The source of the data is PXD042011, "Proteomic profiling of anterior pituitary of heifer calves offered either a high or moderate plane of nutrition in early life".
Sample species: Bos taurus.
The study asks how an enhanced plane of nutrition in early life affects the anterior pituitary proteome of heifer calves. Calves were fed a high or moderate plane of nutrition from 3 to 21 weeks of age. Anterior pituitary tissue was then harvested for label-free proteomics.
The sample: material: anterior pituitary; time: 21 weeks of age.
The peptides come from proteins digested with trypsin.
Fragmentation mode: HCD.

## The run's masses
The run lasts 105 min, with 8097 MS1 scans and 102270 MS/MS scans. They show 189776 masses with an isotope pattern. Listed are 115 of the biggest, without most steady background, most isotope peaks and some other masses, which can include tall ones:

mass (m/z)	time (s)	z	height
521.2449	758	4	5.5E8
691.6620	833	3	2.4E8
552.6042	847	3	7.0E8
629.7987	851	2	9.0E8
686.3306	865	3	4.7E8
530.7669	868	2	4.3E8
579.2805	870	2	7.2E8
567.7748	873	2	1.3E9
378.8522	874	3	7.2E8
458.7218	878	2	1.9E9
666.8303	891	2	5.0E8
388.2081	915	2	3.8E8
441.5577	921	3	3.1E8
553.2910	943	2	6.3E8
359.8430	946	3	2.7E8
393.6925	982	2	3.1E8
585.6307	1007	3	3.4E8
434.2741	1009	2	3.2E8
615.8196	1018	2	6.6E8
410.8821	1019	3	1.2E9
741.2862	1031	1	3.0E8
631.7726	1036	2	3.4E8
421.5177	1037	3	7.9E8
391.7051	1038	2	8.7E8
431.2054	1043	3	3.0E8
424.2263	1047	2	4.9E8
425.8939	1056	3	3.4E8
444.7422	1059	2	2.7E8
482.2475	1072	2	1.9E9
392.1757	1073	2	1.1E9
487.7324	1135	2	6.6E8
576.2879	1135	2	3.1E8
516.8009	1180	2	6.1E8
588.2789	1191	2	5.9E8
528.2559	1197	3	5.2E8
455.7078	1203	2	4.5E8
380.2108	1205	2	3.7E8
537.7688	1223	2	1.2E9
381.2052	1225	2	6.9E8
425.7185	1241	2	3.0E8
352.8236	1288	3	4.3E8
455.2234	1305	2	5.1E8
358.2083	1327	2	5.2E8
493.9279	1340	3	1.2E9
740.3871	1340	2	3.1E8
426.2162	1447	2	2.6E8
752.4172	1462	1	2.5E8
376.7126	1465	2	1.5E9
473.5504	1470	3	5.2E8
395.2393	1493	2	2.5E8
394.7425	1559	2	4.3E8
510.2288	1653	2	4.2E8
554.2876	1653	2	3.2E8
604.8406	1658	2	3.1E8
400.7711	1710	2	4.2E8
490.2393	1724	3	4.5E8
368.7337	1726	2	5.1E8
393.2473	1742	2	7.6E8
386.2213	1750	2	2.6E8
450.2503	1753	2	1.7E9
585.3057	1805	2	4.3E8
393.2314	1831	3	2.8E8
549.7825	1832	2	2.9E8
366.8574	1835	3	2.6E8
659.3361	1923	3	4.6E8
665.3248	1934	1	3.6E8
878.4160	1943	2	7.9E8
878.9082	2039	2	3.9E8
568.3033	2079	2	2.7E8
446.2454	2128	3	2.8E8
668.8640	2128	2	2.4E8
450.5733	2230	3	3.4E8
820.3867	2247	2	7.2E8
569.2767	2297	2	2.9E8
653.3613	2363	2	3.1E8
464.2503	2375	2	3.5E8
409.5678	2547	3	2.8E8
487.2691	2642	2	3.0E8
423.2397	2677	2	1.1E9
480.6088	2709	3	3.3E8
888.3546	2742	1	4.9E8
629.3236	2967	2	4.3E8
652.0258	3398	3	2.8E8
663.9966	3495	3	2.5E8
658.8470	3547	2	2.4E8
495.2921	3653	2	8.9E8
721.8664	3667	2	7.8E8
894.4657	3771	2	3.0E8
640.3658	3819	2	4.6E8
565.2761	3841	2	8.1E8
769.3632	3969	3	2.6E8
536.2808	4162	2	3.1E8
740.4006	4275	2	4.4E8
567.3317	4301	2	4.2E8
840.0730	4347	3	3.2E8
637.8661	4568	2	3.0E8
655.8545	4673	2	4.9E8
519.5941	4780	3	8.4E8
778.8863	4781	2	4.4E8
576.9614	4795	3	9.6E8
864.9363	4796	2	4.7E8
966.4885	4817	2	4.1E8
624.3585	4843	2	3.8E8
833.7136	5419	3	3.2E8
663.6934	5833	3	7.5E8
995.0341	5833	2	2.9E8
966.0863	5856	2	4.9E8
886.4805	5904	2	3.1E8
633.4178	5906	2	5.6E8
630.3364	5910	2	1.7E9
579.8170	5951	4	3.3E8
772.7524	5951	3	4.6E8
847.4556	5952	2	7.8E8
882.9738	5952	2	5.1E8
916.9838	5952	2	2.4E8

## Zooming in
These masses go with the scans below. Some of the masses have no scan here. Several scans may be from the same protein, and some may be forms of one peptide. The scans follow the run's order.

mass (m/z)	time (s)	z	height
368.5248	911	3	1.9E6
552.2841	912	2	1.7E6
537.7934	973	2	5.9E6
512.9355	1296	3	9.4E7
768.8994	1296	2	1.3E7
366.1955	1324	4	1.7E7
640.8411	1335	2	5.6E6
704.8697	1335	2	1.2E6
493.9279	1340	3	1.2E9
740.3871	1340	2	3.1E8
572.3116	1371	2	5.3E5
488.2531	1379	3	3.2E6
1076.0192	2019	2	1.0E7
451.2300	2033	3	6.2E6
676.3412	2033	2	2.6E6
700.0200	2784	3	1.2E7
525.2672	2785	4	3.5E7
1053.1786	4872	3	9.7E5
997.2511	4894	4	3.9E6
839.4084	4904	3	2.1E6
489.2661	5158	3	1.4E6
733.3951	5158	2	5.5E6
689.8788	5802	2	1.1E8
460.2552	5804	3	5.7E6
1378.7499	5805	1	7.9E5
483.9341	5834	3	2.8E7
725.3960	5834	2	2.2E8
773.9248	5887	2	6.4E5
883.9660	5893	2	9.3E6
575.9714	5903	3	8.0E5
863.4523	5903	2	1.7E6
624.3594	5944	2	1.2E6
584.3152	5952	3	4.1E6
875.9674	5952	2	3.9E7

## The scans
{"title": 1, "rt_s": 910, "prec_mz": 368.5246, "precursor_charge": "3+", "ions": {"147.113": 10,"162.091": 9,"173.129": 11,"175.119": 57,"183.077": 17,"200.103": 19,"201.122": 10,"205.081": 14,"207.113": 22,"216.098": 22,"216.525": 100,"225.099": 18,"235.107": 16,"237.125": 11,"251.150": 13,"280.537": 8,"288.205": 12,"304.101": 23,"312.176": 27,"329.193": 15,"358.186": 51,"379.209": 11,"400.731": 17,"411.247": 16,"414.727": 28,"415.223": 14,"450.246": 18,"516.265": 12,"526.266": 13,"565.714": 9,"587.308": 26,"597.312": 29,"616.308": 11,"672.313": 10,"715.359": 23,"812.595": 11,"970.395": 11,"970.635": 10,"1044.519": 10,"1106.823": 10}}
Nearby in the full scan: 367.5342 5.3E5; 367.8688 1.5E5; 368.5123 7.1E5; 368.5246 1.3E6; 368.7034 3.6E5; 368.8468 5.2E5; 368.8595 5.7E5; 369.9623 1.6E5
Sequences that fit:
- AQHLHQLAAD (secure)
Protein: Somatotropin (GH1, P01246)
Annotated peaks: b2-NH3 = 183.077, b2 = 200.103, y2 = 205.081, b6++ = 358.186, internal QHL = 379.209, b7++ = 414.727, b4 = 450.246, internal QHLH = 516.265, b5 = 587.308, b6 = 715.359

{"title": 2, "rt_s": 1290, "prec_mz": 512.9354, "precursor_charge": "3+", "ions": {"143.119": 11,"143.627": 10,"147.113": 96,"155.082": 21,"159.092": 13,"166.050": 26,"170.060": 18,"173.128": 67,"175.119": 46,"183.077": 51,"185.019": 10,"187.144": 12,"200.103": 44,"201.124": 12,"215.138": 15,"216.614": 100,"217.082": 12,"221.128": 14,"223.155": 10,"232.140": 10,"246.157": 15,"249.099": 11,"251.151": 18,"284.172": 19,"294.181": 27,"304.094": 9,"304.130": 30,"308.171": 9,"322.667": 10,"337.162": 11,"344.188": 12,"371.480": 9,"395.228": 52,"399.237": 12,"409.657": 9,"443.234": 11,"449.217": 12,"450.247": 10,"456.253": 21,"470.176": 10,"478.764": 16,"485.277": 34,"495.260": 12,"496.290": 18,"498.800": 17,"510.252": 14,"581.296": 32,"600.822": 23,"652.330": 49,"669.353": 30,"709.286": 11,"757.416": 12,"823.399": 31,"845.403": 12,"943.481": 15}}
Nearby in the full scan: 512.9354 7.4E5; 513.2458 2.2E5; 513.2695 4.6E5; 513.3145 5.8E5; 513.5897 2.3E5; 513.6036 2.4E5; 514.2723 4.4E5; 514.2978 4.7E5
Sequences that fit:
- AQHLH[Carbamidomethyl]QLAADTFK (probable)
Protein: Somatotropin (GH1, P01246)
Annotated peaks: y1 = 147.113, b2-NH3 = 183.077, b2 = 200.103, y2 = 294.181, b5++ = 322.667, b3 = 337.162, y3 = 395.228, b7++ = 443.234, b4 = 450.247, y4 = 510.252, y5 = 581.296, y10++ = 600.822, y6 = 652.330, y11++ = 669.353

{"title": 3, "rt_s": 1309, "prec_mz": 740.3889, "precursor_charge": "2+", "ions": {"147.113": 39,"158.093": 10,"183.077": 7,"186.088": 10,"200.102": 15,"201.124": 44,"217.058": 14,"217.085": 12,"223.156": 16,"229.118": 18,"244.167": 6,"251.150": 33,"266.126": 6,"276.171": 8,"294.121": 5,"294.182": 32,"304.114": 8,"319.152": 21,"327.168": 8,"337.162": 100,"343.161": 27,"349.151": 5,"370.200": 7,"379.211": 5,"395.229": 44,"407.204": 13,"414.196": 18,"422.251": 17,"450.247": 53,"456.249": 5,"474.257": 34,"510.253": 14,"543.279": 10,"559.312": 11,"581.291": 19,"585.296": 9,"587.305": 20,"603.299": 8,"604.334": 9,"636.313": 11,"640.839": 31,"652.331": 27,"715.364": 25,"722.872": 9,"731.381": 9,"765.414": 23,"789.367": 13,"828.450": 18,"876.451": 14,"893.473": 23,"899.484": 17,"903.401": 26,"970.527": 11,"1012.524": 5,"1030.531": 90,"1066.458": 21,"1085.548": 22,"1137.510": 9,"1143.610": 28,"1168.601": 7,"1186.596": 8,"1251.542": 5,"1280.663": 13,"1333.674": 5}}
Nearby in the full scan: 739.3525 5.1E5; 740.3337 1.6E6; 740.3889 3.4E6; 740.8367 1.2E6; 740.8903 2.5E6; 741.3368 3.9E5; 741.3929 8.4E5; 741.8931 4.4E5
Against scan 2, this peptide measures about 57.02 Da lighter. Recurring here: scan 2's b3, b4, y1, y2, y3, y4, y5 and y6. Moved by the same mass, divided by the ion's charge: that scan's y11++ to 640.839.
Sequences that fit:
- AQHLHQLAADTFK (secure)
Protein: Somatotropin (GH1, P01246)
Annotated peaks: y1 = 147.113, b2-NH3 = 183.077, b2 = 200.102, internal HL-CO = 223.156, internal HL = 251.150, internal QH = 266.126, y2-H2O = 276.171, y2 = 294.182, b3-H2O = 319.152, b3 = 337.162, internal QHL = 379.211, y3 = 395.229, a4 = 422.251, b4 = 450.247, y4 = 510.253, b10++ = 543.279, a5 = 559.312, y5 = 581.291, b5 = 587.305, y11++ = 640.839, y6 = 652.331, b6 = 715.364, prec-H2O++ = 731.381, y7 = 765.414, b7 = 828.450, y8-NH3 = 876.451, y8 = 893.473, b8 = 899.484, b9 = 970.527, y9-H2O = 1012.524, y9 = 1030.531, b10 = 1085.548, y10 = 1143.610, b11 = 1186.596, b12 = 1333.674
Apparently also in the isolation window: DINAYNGEEPTEK [z=2] - b2 = 229.118, b3 = 343.161, b4 = 414.196, y4 = 474.257, y5 = 603.299, y7 = 789.367, y8 = 903.401, y10 = 1137.510, y11 = 1251.542

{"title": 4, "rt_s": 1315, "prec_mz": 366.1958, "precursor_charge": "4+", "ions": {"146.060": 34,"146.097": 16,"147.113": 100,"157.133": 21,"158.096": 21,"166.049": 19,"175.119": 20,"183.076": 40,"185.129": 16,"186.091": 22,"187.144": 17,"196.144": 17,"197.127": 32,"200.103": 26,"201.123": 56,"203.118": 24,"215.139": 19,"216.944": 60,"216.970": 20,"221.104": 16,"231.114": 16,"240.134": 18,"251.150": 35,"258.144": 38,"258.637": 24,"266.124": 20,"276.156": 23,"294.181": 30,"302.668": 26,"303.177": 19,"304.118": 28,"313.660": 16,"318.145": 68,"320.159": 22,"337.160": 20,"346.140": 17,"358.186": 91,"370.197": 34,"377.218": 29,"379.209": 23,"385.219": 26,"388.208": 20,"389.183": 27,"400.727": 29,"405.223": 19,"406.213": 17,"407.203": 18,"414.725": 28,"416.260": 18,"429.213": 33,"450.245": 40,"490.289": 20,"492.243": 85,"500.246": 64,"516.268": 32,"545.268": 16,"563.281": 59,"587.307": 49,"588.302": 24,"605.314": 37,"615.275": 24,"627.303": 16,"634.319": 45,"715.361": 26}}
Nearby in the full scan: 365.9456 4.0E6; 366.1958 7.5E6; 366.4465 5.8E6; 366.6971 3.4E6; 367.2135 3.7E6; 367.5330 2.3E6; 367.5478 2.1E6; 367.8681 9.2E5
Compared with scan 3, this peptide measures about 18.01 Da lighter. The peaks in common include scan 3's b2, b3, b4, b5, b6, y1 and y2. Shifted by that mass: that scan's y3 to 377.218, y4 to 492.243, y5 to 563.281, y6 to 634.319.
Sequences that fit:
- AQHLHQLAADT[Dehydrated]FK (favoured)
- AQHLHQLAAD[Dehydrated]TFK (outside chance)
Protein: Somatotropin (GH1, P01246)
Annotated peaks, assuming the first: y1 = 147.113, b2-NH3 = 183.076, b2 = 200.103, y2 = 294.181, b3 = 337.160, internal DT[Dehydrated]F = 346.140, b6++ = 358.186, y3 = 377.218, internal QHL = 379.209, internal HLH = 388.208, b7-NH3++ = 406.213, b7++ = 414.725, b4 = 450.245, y4 = 492.243, internal QHLH = 516.268, y5-H2O = 545.268, y5 = 563.281, b5 = 587.307, y6 = 634.319, b6 = 715.361

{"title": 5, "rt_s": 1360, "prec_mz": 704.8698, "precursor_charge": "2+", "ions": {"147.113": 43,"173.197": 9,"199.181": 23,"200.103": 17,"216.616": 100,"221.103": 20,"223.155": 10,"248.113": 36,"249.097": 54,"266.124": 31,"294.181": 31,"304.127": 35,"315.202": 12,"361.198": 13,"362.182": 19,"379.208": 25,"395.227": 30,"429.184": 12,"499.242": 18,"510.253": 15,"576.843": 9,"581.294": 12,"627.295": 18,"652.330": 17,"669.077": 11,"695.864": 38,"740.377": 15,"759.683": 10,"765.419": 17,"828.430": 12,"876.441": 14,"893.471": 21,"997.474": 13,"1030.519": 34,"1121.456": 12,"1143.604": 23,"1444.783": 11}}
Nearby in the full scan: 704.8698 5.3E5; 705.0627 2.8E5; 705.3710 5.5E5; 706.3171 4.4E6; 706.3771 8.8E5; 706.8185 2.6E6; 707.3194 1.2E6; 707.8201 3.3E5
Relative to scan 3, this peptide measures about 71.04 Da lighter. Recurring here: scan 3's y3, y4, y5, y6, y7, y8, y9 and y10. Shifted by that mass: that scan's b3 to 266.124 (b2 here), b4 to 379.208 (b3 here).
Sequences that fit:
- QHLHQLAADTFK (secure)
Protein: Somatotropin (GH1, P01246)
Annotated peaks: y1 = 147.113, b2-H2O = 248.113, b2-NH3 = 249.097, b2 = 266.124, y2 = 294.181, b3-H2O = 361.198, b3-NH3 = 362.182, b3 = 379.208, y3 = 395.227, b4-NH3 = 499.242, y4 = 510.253, y5 = 581.294, b5-NH3 = 627.295, y6 = 652.330, prec-H2O++ = 695.864, b6-NH3 = 740.377, y7 = 765.419, y8-NH3 = 876.441, y8 = 893.471, b9-NH3 = 997.474, y9 = 1030.519, y10 = 1143.604

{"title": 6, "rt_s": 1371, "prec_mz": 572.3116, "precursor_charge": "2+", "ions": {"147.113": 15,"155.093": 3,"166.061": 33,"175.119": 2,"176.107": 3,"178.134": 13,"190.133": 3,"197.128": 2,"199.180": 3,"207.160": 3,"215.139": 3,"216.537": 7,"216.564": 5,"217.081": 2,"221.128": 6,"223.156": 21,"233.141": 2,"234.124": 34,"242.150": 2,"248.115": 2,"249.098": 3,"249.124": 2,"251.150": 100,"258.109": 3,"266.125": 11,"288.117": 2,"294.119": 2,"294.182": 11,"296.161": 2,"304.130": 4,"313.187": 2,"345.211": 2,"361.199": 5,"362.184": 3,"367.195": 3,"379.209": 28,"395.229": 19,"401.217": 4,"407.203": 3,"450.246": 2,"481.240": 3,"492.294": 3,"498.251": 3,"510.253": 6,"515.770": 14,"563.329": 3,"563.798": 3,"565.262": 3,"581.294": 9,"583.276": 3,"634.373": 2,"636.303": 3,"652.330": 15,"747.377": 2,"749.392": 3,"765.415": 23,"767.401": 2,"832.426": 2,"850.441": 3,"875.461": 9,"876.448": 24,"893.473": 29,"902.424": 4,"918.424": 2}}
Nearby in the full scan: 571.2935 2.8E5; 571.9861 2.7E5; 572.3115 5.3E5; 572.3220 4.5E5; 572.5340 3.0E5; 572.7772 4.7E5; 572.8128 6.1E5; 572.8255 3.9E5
Relative to scan 5, this peptide measures about 265.12 Da lighter. The peaks in common include scan 5's y1, y2, y3, y4, y5, y6, y7 and y8.
Sequences that fit:
- LHQLAADTFK (secure)
Protein: Somatotropin (GH1, P01246)
Annotated peaks: y1 = 147.113, internal DT = 217.081, internal TF-CO = 221.128, a2 = 223.156, b2-H2O = 233.141, internal QL = 242.150, internal TF = 249.124, b2 = 251.150, internal AAD = 258.109, internal HQ = 266.125, internal ADT = 288.117, y2 = 294.182, internal QLA = 313.187, b3-H2O = 361.199, b3-NH3 = 362.184, b3 = 379.209, y3 = 395.229, internal HQLA = 450.246, b4 = 492.294, y4 = 510.253, y9++ = 515.770, b5 = 563.329, prec-NH3++ = 563.798, y5 = 581.294, b6 = 634.373, y6 = 652.330, b7 = 749.392, y7 = 765.415, b8-H2O = 832.426, b8 = 850.441, y8-H2O = 875.461, y8-NH3 = 876.448, y8 = 893.473

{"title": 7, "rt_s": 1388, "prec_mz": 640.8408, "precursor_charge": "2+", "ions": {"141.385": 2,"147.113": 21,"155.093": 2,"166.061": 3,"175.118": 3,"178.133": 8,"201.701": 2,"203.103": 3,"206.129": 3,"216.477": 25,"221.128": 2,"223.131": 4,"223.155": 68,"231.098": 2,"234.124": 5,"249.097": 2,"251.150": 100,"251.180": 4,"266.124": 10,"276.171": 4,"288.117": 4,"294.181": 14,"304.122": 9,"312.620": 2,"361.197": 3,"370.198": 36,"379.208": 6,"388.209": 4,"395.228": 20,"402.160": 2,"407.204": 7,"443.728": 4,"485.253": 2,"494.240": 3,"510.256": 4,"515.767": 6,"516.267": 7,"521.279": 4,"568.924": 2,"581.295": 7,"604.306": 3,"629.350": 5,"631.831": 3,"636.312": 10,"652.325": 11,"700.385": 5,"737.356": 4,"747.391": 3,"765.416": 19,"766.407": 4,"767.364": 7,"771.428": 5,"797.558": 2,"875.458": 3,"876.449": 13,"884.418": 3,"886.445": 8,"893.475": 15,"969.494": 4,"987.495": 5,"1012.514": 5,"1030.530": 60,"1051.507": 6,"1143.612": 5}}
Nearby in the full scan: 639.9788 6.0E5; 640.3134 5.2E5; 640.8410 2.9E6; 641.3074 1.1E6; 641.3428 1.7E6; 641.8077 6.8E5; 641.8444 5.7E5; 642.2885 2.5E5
Relative to scan 5, this peptide measures about 128.06 Da lighter. The two peak together, so the shorter may have broken off the longer in the ion source. Recurring here: scan 5's y3, y4, y5, y6, y7, y8, y9 and y10. Moved by the same mass: that scan's b3 to 251.150 (b2 here).
Sequences that fit:
- HLHQLAADTFK (secure)
Protein: Somatotropin (GH1, P01246)
Annotated peaks: y1 = 147.113, a2 = 223.155, b2 = 251.150, internal HQ = 266.124, y2-H2O = 276.171, internal ADT = 288.117, y2 = 294.181, b3-H2O = 370.198, internal LHQ = 379.208, b3 = 388.209, y3 = 395.228, b8++ = 443.728, b9-H2O++ = 485.253, y4 = 510.256, y9++ = 515.767, b4 = 516.267, y5 = 581.295, b5 = 629.350, prec-H2O++ = 631.831, y6 = 652.325, b6 = 700.385, y7-H2O = 747.391, y7 = 765.416, b7 = 771.428, y8-H2O = 875.458, y8-NH3 = 876.449, b8 = 886.445, y8 = 893.475, b9-H2O = 969.494, b9 = 987.495, y9-H2O = 1012.514, y9 = 1030.530, y10 = 1143.612

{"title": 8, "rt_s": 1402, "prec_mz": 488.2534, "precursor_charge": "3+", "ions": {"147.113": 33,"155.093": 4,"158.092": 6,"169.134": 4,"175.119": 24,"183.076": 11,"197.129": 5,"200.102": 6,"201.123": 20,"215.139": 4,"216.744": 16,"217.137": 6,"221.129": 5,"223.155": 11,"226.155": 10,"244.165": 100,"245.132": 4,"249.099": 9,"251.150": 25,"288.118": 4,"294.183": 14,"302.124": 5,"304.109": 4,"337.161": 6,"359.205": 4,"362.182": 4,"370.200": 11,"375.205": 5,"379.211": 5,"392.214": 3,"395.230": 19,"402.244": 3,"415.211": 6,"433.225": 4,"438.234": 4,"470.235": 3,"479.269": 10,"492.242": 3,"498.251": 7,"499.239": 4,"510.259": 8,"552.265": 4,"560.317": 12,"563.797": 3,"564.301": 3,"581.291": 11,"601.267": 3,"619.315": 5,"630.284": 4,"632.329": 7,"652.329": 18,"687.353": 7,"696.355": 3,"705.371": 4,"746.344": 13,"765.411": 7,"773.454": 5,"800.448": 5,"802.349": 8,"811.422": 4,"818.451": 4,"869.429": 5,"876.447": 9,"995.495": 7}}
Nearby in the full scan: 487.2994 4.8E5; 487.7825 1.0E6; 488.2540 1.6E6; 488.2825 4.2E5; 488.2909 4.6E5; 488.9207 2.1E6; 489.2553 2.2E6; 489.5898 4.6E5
Compared with scan 3, this peptide measures about 17.02 Da lighter. Shared peaks include scan 3's b3, y1, y2, y3, y4, y5, y6 and y7. Moved by the same mass, divided by the ion's charge: scan 3's b7 to 811.422, y8 to 876.447, y11++ to 632.329.
Sequences that fit:
- AQHLHQ[Ammonia-loss]LAADTFK (favoured)
Protein: Somatotropin (GH1, P01246), if the peptide is right
Annotated peaks: y1 = 147.113, b2-NH3 = 183.076, b2 = 200.102, internal ADT = 288.118, y2 = 294.183, b3 = 337.161, internal LHQ[Ammonia-loss] = 362.182, internal QHL = 379.211, y3 = 395.230, b4-NH3 = 433.225, y4-H2O = 492.242, y9-H2O++ = 498.251, internal HLHQ[Ammonia-loss] = 499.239, y4 = 510.259, y10++ = 563.797, y10++ isotope = 564.301, y5 = 581.291, y11++ = 632.329, y6 = 652.329, y12-H2O++ = 687.353, y12++ = 696.355, y7 = 765.411, b7 = 811.422, y8 = 876.447, y9-H2O = 995.495

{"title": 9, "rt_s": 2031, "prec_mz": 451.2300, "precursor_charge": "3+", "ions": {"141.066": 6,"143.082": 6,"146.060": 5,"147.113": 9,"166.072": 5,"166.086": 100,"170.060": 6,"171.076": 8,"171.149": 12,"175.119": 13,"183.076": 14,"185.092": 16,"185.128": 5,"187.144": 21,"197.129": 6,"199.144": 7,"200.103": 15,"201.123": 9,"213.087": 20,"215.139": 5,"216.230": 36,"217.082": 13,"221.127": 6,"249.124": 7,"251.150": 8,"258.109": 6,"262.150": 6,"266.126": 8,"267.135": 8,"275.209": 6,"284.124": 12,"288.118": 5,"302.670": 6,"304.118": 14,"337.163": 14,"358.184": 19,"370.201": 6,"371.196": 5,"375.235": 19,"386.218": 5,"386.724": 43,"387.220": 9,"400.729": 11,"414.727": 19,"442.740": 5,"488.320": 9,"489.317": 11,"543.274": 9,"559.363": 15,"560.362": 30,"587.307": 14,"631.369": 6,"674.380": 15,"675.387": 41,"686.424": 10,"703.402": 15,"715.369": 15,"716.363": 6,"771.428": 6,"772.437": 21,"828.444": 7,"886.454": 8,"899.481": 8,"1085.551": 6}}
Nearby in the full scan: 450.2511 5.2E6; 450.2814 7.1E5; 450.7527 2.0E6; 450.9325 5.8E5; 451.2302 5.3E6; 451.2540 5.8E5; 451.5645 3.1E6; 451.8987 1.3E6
Against scan 3, this peptide measures about 128.10 Da lighter. Recurring here: that scan's b2, b3, b5, b6, b7, b8, b10 and b10++. Shifted by that mass: scan 3's y2 to 166.086 (y1 here), y3 to 267.135 (y2 here).
Sequences that fit:
- AQHLHQLAADTF (secure)
Protein: Somatotropin (GH1, P01246)
Annotated peaks: y1 = 166.086, b2-NH3 = 183.076, b2 = 200.103, y2-H2O = 249.124, internal AAD = 258.109, y2 = 267.135, internal ADT = 288.118, b3 = 337.163, b6++ = 358.184, b7++ = 414.727, b10++ = 543.274, b5 = 587.307, b6 = 715.369, b7 = 828.444, b8 = 899.481, b10 = 1085.551

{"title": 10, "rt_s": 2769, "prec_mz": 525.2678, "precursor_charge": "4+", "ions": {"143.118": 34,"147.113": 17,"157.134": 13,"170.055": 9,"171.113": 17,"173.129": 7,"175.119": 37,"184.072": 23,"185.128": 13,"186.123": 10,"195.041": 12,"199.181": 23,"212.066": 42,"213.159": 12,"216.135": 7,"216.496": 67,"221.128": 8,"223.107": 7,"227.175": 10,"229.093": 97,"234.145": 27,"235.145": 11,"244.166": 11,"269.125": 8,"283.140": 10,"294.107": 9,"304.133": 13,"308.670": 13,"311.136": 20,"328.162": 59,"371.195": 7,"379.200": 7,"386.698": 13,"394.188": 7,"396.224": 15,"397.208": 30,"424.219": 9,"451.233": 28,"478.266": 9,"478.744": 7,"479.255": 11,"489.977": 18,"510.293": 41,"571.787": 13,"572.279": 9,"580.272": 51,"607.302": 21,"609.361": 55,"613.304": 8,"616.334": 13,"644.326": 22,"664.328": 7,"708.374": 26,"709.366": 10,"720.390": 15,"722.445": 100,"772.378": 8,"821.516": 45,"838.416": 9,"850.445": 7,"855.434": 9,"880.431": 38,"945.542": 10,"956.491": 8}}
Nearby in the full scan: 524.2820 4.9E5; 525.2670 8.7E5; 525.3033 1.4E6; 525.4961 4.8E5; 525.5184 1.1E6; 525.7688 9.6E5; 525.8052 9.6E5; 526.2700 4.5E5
Sequences that fit:
- [Carbamidomethyl]-AQHLHQLAADTFKEFER (uncertain)
- AQH[Carbamidomethyl]LHQLAADTFKEFER (outside chance)
- AQHLH[Carbamidomethyl]QLAADTFKEFER (outside chance)
Protein: Somatotropin (GH1, P01246), if the peptide is right
Annotated peaks, assuming the first: y1 = 175.119, internal LAAD = 371.195, b6++ = 386.698, b3 = 394.188, y3 = 451.233, y7++ = 478.744, b10++ = 571.787, y4 = 580.272, y10++ = 607.302, b11-H2O++ = 613.304, a5 = 616.334, b5 = 644.326, y5 = 708.374, b6 = 772.378, y6-NH3 = 838.416, y6 = 855.434, b8 = 956.491

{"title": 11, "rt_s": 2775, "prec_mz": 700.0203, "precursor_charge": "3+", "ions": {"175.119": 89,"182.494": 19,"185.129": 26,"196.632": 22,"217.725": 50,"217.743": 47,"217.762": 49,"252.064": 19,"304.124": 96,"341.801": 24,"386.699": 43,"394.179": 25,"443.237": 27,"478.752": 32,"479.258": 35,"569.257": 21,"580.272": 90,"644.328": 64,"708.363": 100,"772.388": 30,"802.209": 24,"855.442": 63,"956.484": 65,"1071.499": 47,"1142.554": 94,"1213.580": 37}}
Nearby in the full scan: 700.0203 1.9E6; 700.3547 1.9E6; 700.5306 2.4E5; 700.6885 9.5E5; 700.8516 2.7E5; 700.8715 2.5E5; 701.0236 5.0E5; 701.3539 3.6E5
Relative to scan 2, the neutral mass is about 561.25 Da heavier. Recurring here: that scan's b7++. Shifted by that mass: scan 2's y1 to 708.363 (y5 here), y2 to 855.442 (y6 here), y3 to 956.484 (y7 here), y4 to 1071.499 (y8 here), y6 to 1213.580 (y10 here).
Sequences that fit:
- [Carbamidomethyl]-AQHLHQLAADTFKEFER (favoured)
- AQH[Carbamidomethyl]LHQLAADTFKEFER (outside chance)
Protein: Somatotropin (GH1, P01246), if the peptide is right
Annotated peaks, assuming the first: y1 = 175.119, internal LA = 185.129, b6++ = 386.699, b3 = 394.179, b7++ = 443.237, b8++ = 478.752, b8++ isotope = 479.258, y4 = 580.272, b5 = 644.328, y5 = 708.363, b6 = 772.388, y6 = 855.442, y7 = 956.484, y8 = 1071.499, b10 = 1142.554, y10 = 1213.580

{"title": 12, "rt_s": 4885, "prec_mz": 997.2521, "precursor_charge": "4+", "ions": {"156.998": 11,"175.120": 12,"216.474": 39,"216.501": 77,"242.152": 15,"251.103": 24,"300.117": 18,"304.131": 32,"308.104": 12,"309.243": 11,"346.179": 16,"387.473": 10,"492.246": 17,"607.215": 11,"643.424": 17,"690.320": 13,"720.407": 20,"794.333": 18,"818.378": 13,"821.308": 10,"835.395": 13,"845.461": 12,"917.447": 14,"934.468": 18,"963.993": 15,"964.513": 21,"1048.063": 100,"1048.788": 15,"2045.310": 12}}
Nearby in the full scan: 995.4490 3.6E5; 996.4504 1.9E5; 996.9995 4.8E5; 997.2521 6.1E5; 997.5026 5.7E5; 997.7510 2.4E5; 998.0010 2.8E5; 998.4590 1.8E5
Sequences that fit:
- YSIQNTQVAFC[Carbamidomethyl]FSETIPAPTGKNEAQQKSDLELLR isolated at M+2 (uncertain)
Protein: Somatotropin (GH1, P01246), if the peptide is right
Annotated peaks: y1 = 175.120, internal IQ = 242.152, b2 = 251.103, internal FC[Carbamidomethyl] = 308.104, b3-H2O = 346.179, b4 = 492.246, b6-NH3 = 690.320, b7-NH3 = 818.378, b7 = 835.395, b8-NH3 = 917.447, b8 = 934.468, y19++ = 1048.063

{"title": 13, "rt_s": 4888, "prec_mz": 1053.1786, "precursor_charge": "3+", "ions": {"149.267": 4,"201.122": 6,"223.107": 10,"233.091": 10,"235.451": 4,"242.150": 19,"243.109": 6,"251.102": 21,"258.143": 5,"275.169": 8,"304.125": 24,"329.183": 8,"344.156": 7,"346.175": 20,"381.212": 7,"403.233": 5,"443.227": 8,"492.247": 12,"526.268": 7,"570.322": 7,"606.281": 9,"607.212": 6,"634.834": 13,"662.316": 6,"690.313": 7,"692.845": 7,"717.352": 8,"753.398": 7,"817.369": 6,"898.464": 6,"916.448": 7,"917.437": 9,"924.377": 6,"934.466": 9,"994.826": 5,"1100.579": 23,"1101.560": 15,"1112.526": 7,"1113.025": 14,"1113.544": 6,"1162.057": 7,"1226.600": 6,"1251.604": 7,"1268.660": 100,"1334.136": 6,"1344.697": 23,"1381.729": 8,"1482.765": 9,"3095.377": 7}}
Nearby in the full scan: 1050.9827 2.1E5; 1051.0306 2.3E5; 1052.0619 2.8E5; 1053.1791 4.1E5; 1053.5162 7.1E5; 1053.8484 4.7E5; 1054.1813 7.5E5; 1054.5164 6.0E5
Sequences that fit:
- YSIQNTQVAFC[Carbamidomethyl]FSETIPAPTGKNEAQQK (probable)
Protein: Somatotropin (GH1, P01246)
Annotated peaks: internal SI = 201.122, a2 = 223.107, b2-H2O = 233.091, internal IQ = 242.150, internal QN = 243.109, b2 = 251.102, y2-NH3 = 258.143, y2 = 275.169, internal SIQ = 329.183, internal QNT = 344.156, b3-H2O = 346.175, y3 = 403.233, y8-NH3++ = 443.227, b4 = 492.247, b5 = 606.281, y12++ = 634.834, b6-NH3 = 690.313, y6 = 717.352, b7-H2O = 817.369, b8-H2O = 916.448, b8-NH3 = 917.437, b8 = 934.466, y10 = 1100.579, y20++ = 1112.526, y20++ isotope = 1113.025, y21++ = 1162.057, y12 = 1268.660, b24-NH3++ = 1334.136, y13 = 1381.729, y14 = 1482.765

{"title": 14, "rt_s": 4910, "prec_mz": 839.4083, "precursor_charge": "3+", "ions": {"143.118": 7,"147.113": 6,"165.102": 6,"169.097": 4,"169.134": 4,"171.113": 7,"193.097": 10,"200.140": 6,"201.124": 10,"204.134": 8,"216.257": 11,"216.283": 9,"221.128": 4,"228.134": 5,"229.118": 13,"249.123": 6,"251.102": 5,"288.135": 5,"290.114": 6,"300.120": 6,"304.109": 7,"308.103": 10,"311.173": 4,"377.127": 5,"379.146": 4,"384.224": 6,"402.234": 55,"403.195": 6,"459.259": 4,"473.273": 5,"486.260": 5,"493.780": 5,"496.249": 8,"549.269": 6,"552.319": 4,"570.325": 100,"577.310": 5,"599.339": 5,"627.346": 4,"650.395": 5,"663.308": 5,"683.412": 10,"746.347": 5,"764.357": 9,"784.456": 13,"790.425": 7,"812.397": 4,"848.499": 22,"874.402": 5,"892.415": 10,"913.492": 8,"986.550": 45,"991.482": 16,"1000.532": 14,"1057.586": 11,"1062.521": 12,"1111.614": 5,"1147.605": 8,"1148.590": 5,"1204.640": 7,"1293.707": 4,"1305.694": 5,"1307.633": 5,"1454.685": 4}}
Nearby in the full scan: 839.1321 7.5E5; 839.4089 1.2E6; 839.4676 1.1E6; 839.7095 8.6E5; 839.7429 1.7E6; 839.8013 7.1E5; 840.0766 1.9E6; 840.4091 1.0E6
Sequences that fit:
- [Carbamidomethyl]-YSIQNTQVAFC[Carbamidomethyl]FSETIPAPTGK (favoured)
Protein: Somatotropin (GH1, P01246), if the peptide is right
Annotated peaks: internal VA-CO = 143.118, y1 = 147.113, internal PA = 169.097, internal VA = 171.113, a1 = 193.097, internal SI = 201.124, y2 = 204.134, y5-H2O++ = 228.134, b2-H2O = 290.114, internal AFC[Carbamidomethyl] = 379.146, y4-H2O = 384.224, y4 = 402.234, b3-H2O = 403.195, y5 = 473.273, b4 = 549.269, y6-H2O = 552.319, y6 = 570.325, b5 = 663.308, y7 = 683.412, b6-H2O = 746.347, b6 = 764.357, y8 = 784.456, b7-H2O = 874.402, b7 = 892.415, y9 = 913.492, b8 = 991.482, y10 = 1000.532, b9 = 1062.521, y11 = 1147.605, y12 = 1307.633, y13 = 1454.685

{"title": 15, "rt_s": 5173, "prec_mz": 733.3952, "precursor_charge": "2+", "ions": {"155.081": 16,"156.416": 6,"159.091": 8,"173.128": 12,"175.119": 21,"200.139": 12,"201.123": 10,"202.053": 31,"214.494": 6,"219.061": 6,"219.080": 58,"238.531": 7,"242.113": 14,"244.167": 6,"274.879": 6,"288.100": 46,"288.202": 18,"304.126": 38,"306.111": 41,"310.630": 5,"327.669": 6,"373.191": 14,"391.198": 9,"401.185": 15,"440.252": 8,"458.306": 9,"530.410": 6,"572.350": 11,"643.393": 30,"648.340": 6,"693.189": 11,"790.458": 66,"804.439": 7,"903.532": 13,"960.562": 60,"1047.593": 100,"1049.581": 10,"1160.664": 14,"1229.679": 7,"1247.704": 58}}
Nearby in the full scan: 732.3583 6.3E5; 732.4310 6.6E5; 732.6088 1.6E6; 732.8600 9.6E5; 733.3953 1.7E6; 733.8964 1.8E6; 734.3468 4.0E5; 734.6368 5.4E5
Sequences that fit:
- AM[Oxidation]SLSGLFANAVLR (secure)
Protein: Somatotropin (GH1, P01246)
Annotated peaks: b2-CH4SO = 155.081, internal SL-CO = 173.128, y1 = 175.119, internal SL = 201.123, b2 = 219.080, b3-CH4SO = 242.113, b3-H2O = 288.100, y2 = 288.202, b3 = 306.111, b4-H2O = 401.185, y4 = 458.306, y5 = 572.350, y6 = 643.393, y7 = 790.458, y8 = 903.532, y9 = 960.562, y10 = 1047.593, y11 = 1160.664, y12-H2O = 1229.679, y12 = 1247.704

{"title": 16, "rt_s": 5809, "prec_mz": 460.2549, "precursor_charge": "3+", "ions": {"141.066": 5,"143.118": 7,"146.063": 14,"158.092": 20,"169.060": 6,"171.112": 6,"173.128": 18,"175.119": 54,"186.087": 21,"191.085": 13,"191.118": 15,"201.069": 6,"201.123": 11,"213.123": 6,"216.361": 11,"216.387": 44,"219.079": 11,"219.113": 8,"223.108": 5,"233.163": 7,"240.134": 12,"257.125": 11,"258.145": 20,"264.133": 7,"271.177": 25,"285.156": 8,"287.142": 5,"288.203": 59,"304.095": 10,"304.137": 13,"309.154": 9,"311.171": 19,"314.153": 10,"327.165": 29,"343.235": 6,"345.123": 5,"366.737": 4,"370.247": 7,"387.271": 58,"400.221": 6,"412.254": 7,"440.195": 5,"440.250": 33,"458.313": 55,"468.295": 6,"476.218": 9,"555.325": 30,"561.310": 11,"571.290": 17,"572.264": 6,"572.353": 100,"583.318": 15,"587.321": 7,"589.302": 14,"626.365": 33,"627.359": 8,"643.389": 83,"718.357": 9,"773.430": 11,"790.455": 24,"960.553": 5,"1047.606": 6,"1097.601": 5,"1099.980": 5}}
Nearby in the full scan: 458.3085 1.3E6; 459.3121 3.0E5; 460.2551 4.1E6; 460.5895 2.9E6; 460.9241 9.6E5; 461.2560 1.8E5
Relative to scan 15, this peptide measures about 87.03 Da lighter. The peaks in common include scan 15's y1, y2, y4, y5, y6, y7, y9 and y10. Shifted by that mass: that scan's b3 to 219.079 (b2 here).
Sequences that fit:
- MSLSGLFANAVLR (secure)
Protein: Somatotropin (GH1, P01246)
Annotated peaks: internal GL-CO = 143.118, y1-NH3 = 158.092, internal GL = 171.112, internal SL-CO = 173.128, y1 = 175.119, internal AN = 186.087, a2 = 191.085, internal FA-CO = 191.118, b2-H2O = 201.069, internal SL = 201.123, b2 = 219.079, internal FA = 219.113, internal LSG-H2O = 240.134, internal ANA = 257.125, internal LSG = 258.145, y2-NH3 = 271.177, internal NAV = 285.156, y2 = 288.203, b3-H2O = 314.153, y3-NH3 = 370.247, y3 = 387.271, y4 = 458.313, b5 = 476.218, y5-NH3 = 555.325, a6 = 561.310, b6-H2O = 571.290, y5 = 572.353, b6 = 589.302, y6-NH3 = 626.365, y6 = 643.389, b7-H2O = 718.357, y7-NH3 = 773.430, y7 = 790.455, y9 = 960.553, y10 = 1047.606

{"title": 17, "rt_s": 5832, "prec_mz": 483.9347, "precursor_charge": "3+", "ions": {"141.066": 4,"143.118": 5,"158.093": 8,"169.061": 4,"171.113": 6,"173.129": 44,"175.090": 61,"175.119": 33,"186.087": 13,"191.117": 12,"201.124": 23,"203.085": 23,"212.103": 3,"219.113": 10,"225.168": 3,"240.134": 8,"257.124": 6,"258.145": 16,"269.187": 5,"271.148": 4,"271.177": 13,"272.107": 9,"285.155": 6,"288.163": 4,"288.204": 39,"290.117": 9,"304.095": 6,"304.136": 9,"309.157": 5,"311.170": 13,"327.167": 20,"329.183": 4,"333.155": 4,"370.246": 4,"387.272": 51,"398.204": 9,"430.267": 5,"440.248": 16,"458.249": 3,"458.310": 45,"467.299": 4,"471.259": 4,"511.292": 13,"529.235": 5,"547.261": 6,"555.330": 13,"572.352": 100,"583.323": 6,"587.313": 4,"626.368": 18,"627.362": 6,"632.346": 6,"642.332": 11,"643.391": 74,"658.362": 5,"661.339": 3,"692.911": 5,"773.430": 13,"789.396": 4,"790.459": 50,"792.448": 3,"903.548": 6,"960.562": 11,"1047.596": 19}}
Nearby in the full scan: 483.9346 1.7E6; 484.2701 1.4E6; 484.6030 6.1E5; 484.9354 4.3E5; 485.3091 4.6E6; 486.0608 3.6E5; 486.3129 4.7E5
Against scan 15, this peptide measures about 15.99 Da lighter. Recurring here: scan 15's y2, y4, y5, y6, y7, y8, y9 and y10. Moved by the same mass: scan 15's b2 to 203.085, b3 to 290.117.
Sequences that fit:
- AMSLSGLFANAVLR (secure)
Protein: Somatotropin (GH1, P01246)
Annotated peaks: internal GL-CO = 143.118, y1-NH3 = 158.093, internal GL = 171.113, internal SL-CO = 173.129, a2 = 175.090, y1 = 175.119, internal AN = 186.087, internal FA-CO = 191.117, internal SL = 201.124, b2 = 203.085, internal FA = 219.113, internal LSG-H2O = 240.134, internal ANA = 257.124, internal LSG = 258.145, y2-NH3 = 271.177, b3-H2O = 272.107, internal NAV = 285.155, y2 = 288.204, b3 = 290.117, internal FAN = 333.155, y3-NH3 = 370.246, y3 = 387.272, y4 = 458.310, b6 = 547.261, y5-NH3 = 555.330, y5 = 572.352, y6-NH3 = 626.368, b7-H2O = 642.332, y6 = 643.391, y7-NH3 = 773.430, b8-H2O = 789.396, y7 = 790.459, y8 = 903.548, y9 = 960.562, y10 = 1047.596

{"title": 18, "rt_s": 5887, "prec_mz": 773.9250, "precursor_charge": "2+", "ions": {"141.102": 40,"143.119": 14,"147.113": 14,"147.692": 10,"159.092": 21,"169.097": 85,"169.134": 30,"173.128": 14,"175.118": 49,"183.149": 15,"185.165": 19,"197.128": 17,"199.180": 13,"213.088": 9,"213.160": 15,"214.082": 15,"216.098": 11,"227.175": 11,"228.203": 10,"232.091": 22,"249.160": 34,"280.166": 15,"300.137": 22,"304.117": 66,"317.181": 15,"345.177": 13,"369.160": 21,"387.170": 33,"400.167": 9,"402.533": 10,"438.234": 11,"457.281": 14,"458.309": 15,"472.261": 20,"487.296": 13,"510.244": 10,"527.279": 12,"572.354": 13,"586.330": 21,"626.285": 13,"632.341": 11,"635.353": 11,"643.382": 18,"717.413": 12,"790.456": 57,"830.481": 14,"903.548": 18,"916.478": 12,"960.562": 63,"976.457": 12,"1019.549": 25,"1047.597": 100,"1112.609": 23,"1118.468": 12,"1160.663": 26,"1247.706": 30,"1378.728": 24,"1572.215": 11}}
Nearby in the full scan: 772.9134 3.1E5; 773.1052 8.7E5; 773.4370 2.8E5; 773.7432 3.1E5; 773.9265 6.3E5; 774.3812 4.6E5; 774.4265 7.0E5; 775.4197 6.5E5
Against scan 17, this peptide measures about 97.05 Da heavier. Recurring here: that scan's y1, y4, y5, y6, y7, y8, y9 and y10. Shifted by that mass: scan 17's b2 to 300.137 (b3 here), b3 to 387.170 (b4 here).
Sequences that fit:
- PAMSLSGLFANAVLR (secure)
Protein: Somatotropin (GH1, P01246)
Annotated peaks: a2 = 141.102, b2 = 169.097, y1 = 175.118, internal VL-CO = 185.165, internal VL = 213.160, b3 = 300.137, internal SLSG = 345.177, b4-H2O = 369.160, b4 = 387.170, y4 = 458.309, y5 = 572.354, b7-H2O = 626.285, y6 = 643.382, y7 = 790.456, y8 = 903.548, y9 = 960.562, y10 = 1047.597, y11 = 1160.663, y12 = 1247.706, y13 = 1378.728

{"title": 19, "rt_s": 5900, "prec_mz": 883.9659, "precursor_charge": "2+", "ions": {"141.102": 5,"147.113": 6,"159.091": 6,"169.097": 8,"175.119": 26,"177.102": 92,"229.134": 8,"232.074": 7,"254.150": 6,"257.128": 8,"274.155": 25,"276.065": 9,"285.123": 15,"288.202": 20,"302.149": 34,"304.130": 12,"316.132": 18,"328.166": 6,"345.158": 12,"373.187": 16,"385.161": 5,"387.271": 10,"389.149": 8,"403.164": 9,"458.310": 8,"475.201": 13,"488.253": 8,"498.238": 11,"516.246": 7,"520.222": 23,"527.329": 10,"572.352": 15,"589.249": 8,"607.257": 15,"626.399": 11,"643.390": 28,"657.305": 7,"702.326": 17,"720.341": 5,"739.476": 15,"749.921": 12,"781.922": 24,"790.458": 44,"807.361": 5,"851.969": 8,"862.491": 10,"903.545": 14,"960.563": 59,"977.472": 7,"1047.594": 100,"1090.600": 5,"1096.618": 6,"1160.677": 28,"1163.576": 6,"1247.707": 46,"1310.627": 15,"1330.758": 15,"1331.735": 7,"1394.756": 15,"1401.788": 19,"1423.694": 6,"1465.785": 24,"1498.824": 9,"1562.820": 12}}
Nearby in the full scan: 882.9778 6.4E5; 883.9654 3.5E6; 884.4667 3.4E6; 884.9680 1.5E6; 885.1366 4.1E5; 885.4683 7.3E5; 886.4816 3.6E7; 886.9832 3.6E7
Against scan 15, the neutral mass is about 301.14 Da heavier. Shared peaks include that scan's y5, y6, y7, y8, y9, y10, y11 and y12. Shifted by that mass: scan 15's b2 to 520.222 (b4 here), b3 to 607.257 (b5 here).
Sequences that fit:
- [Carbamidomethyl]-FPAM[Oxidation]SLSGLFANAVLR (favoured)
Protein: Somatotropin (GH1, P01246), if the peptide is right
Annotated peaks: internal PA-CO = 141.102, internal PA = 169.097, y1 = 175.119, a1 = 177.102, a2 = 274.155, y2 = 288.202, b2 = 302.149, internal PAM[Oxidation] = 316.132, b3 = 373.187, y3 = 387.271, internal PAM[Oxidation]S = 403.164, y4 = 458.310, internal PAM[Oxidation]SL = 516.246, b4 = 520.222, y5 = 572.352, b5-H2O = 589.249, b5 = 607.257, y6 = 643.390, b6-H2O = 702.326, b6 = 720.341, y15-CH4SO++ = 749.921, y15++ = 781.922, y7 = 790.458, b7 = 807.361, prec-CH4SO++ = 851.969, y8 = 903.545, y9 = 960.563, b9 = 977.472, y10 = 1047.594, y11 = 1160.677, y12 = 1247.707, y13 = 1394.756, y14-CH4SO = 1401.788, y14 = 1465.785, y15 = 1562.820

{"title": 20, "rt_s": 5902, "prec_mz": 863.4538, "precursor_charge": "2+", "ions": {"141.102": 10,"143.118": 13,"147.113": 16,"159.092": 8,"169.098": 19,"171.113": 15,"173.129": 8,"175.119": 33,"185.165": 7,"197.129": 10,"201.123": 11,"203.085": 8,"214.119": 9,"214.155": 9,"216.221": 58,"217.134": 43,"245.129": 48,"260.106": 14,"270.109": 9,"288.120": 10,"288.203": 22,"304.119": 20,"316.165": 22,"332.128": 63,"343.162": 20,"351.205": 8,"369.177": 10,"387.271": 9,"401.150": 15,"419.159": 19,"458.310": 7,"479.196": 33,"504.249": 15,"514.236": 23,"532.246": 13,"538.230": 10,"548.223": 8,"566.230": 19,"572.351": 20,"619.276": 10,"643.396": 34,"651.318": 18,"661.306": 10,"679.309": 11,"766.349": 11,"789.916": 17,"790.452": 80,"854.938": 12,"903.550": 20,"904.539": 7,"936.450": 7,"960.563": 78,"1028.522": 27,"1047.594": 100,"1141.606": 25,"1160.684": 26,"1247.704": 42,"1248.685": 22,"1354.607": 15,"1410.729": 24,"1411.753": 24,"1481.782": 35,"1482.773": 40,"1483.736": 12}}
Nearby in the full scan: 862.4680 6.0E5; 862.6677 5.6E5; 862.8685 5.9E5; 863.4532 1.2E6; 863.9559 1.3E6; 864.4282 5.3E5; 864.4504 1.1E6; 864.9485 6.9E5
Relative to scan 18, this peptide measures about 179.06 Da heavier. The peaks in common include that scan's y5, y6, y7, y8, y9, y10, y11 and y12. Moved by the same mass: scan 18's b3 to 479.196 (b4 here), b4 to 566.230 (b5 here).
Sequences that fit:
- FPAM[Dioxidation]SLSGLFANAVLR (probable)
Protein: Somatotropin (GH1, P01246)
Annotated peaks: internal PA-CO = 141.102, internal GL-CO = 143.118, internal PA = 169.098, internal GL = 171.113, internal SL-CO = 173.129, y1 = 175.119, internal SL = 201.123, a2 = 217.134, b2 = 245.129, y2 = 288.203, b3 = 316.165, internal PAM[Dioxidation] = 332.128, y3 = 387.271, internal PAM[Dioxidation]S = 419.159, y4 = 458.310, b4 = 479.196, internal PAM[Dioxidation]SL = 532.246, a5 = 538.230, b5-H2O = 548.223, b5 = 566.230, y5 = 572.351, internal PAM[Dioxidation]SLS = 619.276, y6 = 643.396, a6 = 651.318, b6-H2O = 661.306, b6 = 679.309, b7 = 766.349, y15++ = 789.916, y7 = 790.452, prec-NH3++ = 854.938, y8 = 903.550, b9 = 936.450, y9 = 960.563, y10 = 1047.594, y11 = 1160.684, y12 = 1247.704, y13 = 1410.729, y14 = 1481.782, y14 isotope = 1482.773

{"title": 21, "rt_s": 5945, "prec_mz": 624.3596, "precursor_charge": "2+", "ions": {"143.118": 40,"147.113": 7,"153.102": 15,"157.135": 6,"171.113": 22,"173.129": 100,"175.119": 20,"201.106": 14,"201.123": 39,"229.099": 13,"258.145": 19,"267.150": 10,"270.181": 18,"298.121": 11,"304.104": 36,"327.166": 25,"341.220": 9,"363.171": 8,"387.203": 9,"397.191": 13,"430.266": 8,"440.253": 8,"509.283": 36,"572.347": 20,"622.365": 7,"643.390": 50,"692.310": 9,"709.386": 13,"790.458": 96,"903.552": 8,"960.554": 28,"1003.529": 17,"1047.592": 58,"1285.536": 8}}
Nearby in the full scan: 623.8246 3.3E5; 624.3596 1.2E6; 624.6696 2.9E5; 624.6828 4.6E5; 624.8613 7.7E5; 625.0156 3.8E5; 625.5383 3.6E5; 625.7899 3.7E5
Against scan 16, this peptide measures about 131.04 Da lighter. Shared peaks include scan 16's y1, y5, y6, y7, y9 and y10.
Sequences that fit:
- SLSGLFANAVLR (secure)
Protein: Somatotropin (GH1, P01246)
Annotated peaks: internal GL-CO = 143.118, internal GL = 171.113, a2 = 173.129, y1 = 175.119, b2 = 201.123, internal LSG = 258.145, b4-H2O = 327.166, b5-H2O = 440.253, y5 = 572.347, y6 = 643.390, y7 = 790.458, y8 = 903.552, y9 = 960.554, y10 = 1047.592

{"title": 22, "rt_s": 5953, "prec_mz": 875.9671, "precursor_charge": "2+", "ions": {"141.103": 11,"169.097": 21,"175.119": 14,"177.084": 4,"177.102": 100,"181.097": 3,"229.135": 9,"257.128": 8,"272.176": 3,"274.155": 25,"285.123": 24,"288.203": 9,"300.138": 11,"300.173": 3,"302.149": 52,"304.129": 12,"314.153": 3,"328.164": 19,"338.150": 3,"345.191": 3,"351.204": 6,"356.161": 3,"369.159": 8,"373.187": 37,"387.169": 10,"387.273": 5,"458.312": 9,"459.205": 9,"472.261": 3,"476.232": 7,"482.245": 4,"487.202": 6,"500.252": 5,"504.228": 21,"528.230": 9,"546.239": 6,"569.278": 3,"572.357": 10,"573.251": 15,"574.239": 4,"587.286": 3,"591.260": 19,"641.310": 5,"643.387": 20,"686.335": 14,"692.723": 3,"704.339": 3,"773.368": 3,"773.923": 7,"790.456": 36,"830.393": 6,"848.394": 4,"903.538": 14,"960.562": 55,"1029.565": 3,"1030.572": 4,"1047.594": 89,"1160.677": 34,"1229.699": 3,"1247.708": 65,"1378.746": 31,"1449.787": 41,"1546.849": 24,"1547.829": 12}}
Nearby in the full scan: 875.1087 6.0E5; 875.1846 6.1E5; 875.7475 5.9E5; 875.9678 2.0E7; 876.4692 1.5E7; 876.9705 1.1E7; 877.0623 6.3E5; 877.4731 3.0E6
Relative to scan 20, the neutral mass is about 25.03 Da heavier. Recurring here: scan 20's y5, y6, y7, y8, y9, y10, y11 and y12. Moved by the same mass: scan 20's b4 to 504.228, b5 to 591.260, b6 to 704.339.
Sequences that fit:
- [Carbamidomethyl]-FPAMSLSGLFANAVLR (favoured)
Protein: Somatotropin (GH1, P01246), if the peptide is right
Annotated peaks: internal PA-CO = 141.103, internal PA = 169.097, y1 = 175.119, a1 = 177.102, a2 = 274.155, y2 = 288.203, internal PAM = 300.138, b2 = 302.149, a3 = 345.191, b3 = 373.187, internal PAMS = 387.169, y3 = 387.273, y4 = 458.312, a4 = 476.232, internal PAMSL = 500.252, b4 = 504.228, y5 = 572.357, b5-H2O = 573.251, internal PAMSLS = 587.286, b5 = 591.260, y6 = 643.387, b6-H2O = 686.335, b6 = 704.339, b7-H2O = 773.368, y15++ = 773.923, y7 = 790.456, b8-H2O = 830.393, b8 = 848.394, y8 = 903.538, y9 = 960.562, y10-NH3 = 1030.572, y10 = 1047.594, y11 = 1160.677, y12-H2O = 1229.699, y12 = 1247.708, y13 = 1378.746, y14 = 1449.787, y15 = 1546.849

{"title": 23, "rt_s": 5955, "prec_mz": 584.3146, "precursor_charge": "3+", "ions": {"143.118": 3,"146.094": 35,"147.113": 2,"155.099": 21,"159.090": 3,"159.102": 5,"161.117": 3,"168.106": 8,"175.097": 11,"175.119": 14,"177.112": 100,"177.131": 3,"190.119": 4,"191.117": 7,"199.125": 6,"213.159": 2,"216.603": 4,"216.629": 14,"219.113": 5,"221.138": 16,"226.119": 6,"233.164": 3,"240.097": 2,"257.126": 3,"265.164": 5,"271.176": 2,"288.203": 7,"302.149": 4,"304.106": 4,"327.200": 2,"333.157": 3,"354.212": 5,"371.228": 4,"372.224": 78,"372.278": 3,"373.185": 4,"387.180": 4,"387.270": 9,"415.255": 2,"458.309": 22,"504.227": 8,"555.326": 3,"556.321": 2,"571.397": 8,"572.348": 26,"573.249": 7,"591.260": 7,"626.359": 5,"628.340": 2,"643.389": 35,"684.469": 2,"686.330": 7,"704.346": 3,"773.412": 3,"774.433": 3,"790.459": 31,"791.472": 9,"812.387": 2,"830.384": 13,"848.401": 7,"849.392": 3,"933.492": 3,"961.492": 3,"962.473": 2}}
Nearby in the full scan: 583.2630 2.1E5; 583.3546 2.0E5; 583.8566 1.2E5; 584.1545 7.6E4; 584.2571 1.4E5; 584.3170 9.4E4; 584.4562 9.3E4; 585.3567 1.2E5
Compared with scan 20, the neutral mass is about 25.03 Da heavier. The peaks in common include scan 20's y1, y2, y3, y4, y5, y6 and y7. Moved by the same mass: that scan's b4 to 504.227, b5 to 591.260, b6 to 704.346, b9 to 961.492.
Sequences that fit:
- [Carbamidomethyl]-FPAMSLSGLFANAVLR (favoured)
Protein: Somatotropin (GH1, P01246), if the peptide is right
Annotated peaks: y1 = 175.119, internal ANA = 257.126, y2-NH3 = 271.176, y2 = 288.203, b2 = 302.149, internal FAN = 333.157, internal LSGL = 371.228, b3 = 373.185, y3 = 387.270, y4 = 458.309, b4 = 504.227, y5-NH3 = 555.326, y5 = 572.348, b5-H2O = 573.249, b5 = 591.260, y6-NH3 = 626.359, y6 = 643.389, b6-H2O = 686.330, b6 = 704.346, y7 = 790.459, b8-H2O = 830.384, b8 = 848.401, a9 = 933.492, b9 = 961.492

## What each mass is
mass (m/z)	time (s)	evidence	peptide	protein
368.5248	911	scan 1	AQHLHQLAAD	GH1
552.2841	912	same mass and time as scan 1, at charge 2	AQHLHQLAAD	GH1
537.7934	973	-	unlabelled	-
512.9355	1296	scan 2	AQHLH[Carbamidomethyl]QLAADTFK	GH1
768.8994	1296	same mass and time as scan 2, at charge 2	AQHLH[Carbamidomethyl]QLAADTFK	GH1
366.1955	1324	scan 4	AQHLHQLAADT[Dehydrated]FK (site uncertain)	GH1
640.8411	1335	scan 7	HLHQLAADTFK	GH1
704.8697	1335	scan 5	QHLHQLAADTFK	GH1
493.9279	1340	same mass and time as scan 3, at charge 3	AQHLHQLAADTFK	GH1
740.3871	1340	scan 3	AQHLHQLAADTFK	GH1
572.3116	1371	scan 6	LHQLAADTFK	GH1
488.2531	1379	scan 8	AQHLHQ[Ammonia-loss]LAADTFK (uncertain)	GH1, if the peptide is right
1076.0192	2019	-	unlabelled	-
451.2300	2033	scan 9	AQHLHQLAADTF	GH1
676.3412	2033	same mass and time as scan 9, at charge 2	AQHLHQLAADTF	GH1
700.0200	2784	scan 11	[Carbamidomethyl]-AQHLHQLAADTFKEFER (uncertain)	GH1, if the peptide is right
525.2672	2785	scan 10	[Carbamidomethyl]-AQHLHQLAADTFKEFER (only a guess)	GH1, if the peptide is right
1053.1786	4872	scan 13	YSIQNTQVAFC[Carbamidomethyl]FSETIPAPTGKNEAQQK	GH1
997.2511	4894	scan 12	YSIQNTQVAFC[Carbamidomethyl]FSETIPAPTGKNEAQQKSDLELLR isolated at M+2 (uncertain)	GH1, if the peptide is right
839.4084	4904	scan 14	[Carbamidomethyl]-YSIQNTQVAFC[Carbamidomethyl]FSETIPAPTGK (uncertain)	GH1, if the peptide is right
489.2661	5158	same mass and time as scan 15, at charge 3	AM[Oxidation]SLSGLFANAVLR	GH1
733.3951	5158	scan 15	AM[Oxidation]SLSGLFANAVLR	GH1
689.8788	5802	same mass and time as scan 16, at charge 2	MSLSGLFANAVLR	GH1
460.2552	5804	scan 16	MSLSGLFANAVLR	GH1
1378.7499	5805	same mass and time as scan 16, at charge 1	MSLSGLFANAVLR	GH1
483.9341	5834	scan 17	AMSLSGLFANAVLR	GH1
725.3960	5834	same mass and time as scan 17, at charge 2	AMSLSGLFANAVLR	GH1
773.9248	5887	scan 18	PAMSLSGLFANAVLR	GH1
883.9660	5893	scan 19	[Carbamidomethyl]-FPAM[Oxidation]SLSGLFANAVLR (uncertain)	GH1, if the peptide is right
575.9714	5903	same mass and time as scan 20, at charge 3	FPAM[Dioxidation]SLSGLFANAVLR	GH1
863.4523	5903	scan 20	FPAM[Dioxidation]SLSGLFANAVLR	GH1
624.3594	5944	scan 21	SLSGLFANAVLR	GH1
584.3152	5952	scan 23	[Carbamidomethyl]-FPAMSLSGLFANAVLR (uncertain)	GH1, if the peptide is right
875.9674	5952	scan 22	[Carbamidomethyl]-FPAMSLSGLFANAVLR (uncertain)	GH1, if the peptide is right

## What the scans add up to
- Scans 1, 2, 3, 4, 5, 6, 7, 9, 13, 15, 16, 17, 18, 20 and 21: 12 peptides of Somatotropin (GH1, P01246). These scans cover residues 28-56 and 69-96 of its 217 residues. Scans 8, 10, 11, 12, 14, 19, 22 and 23 may belong here too.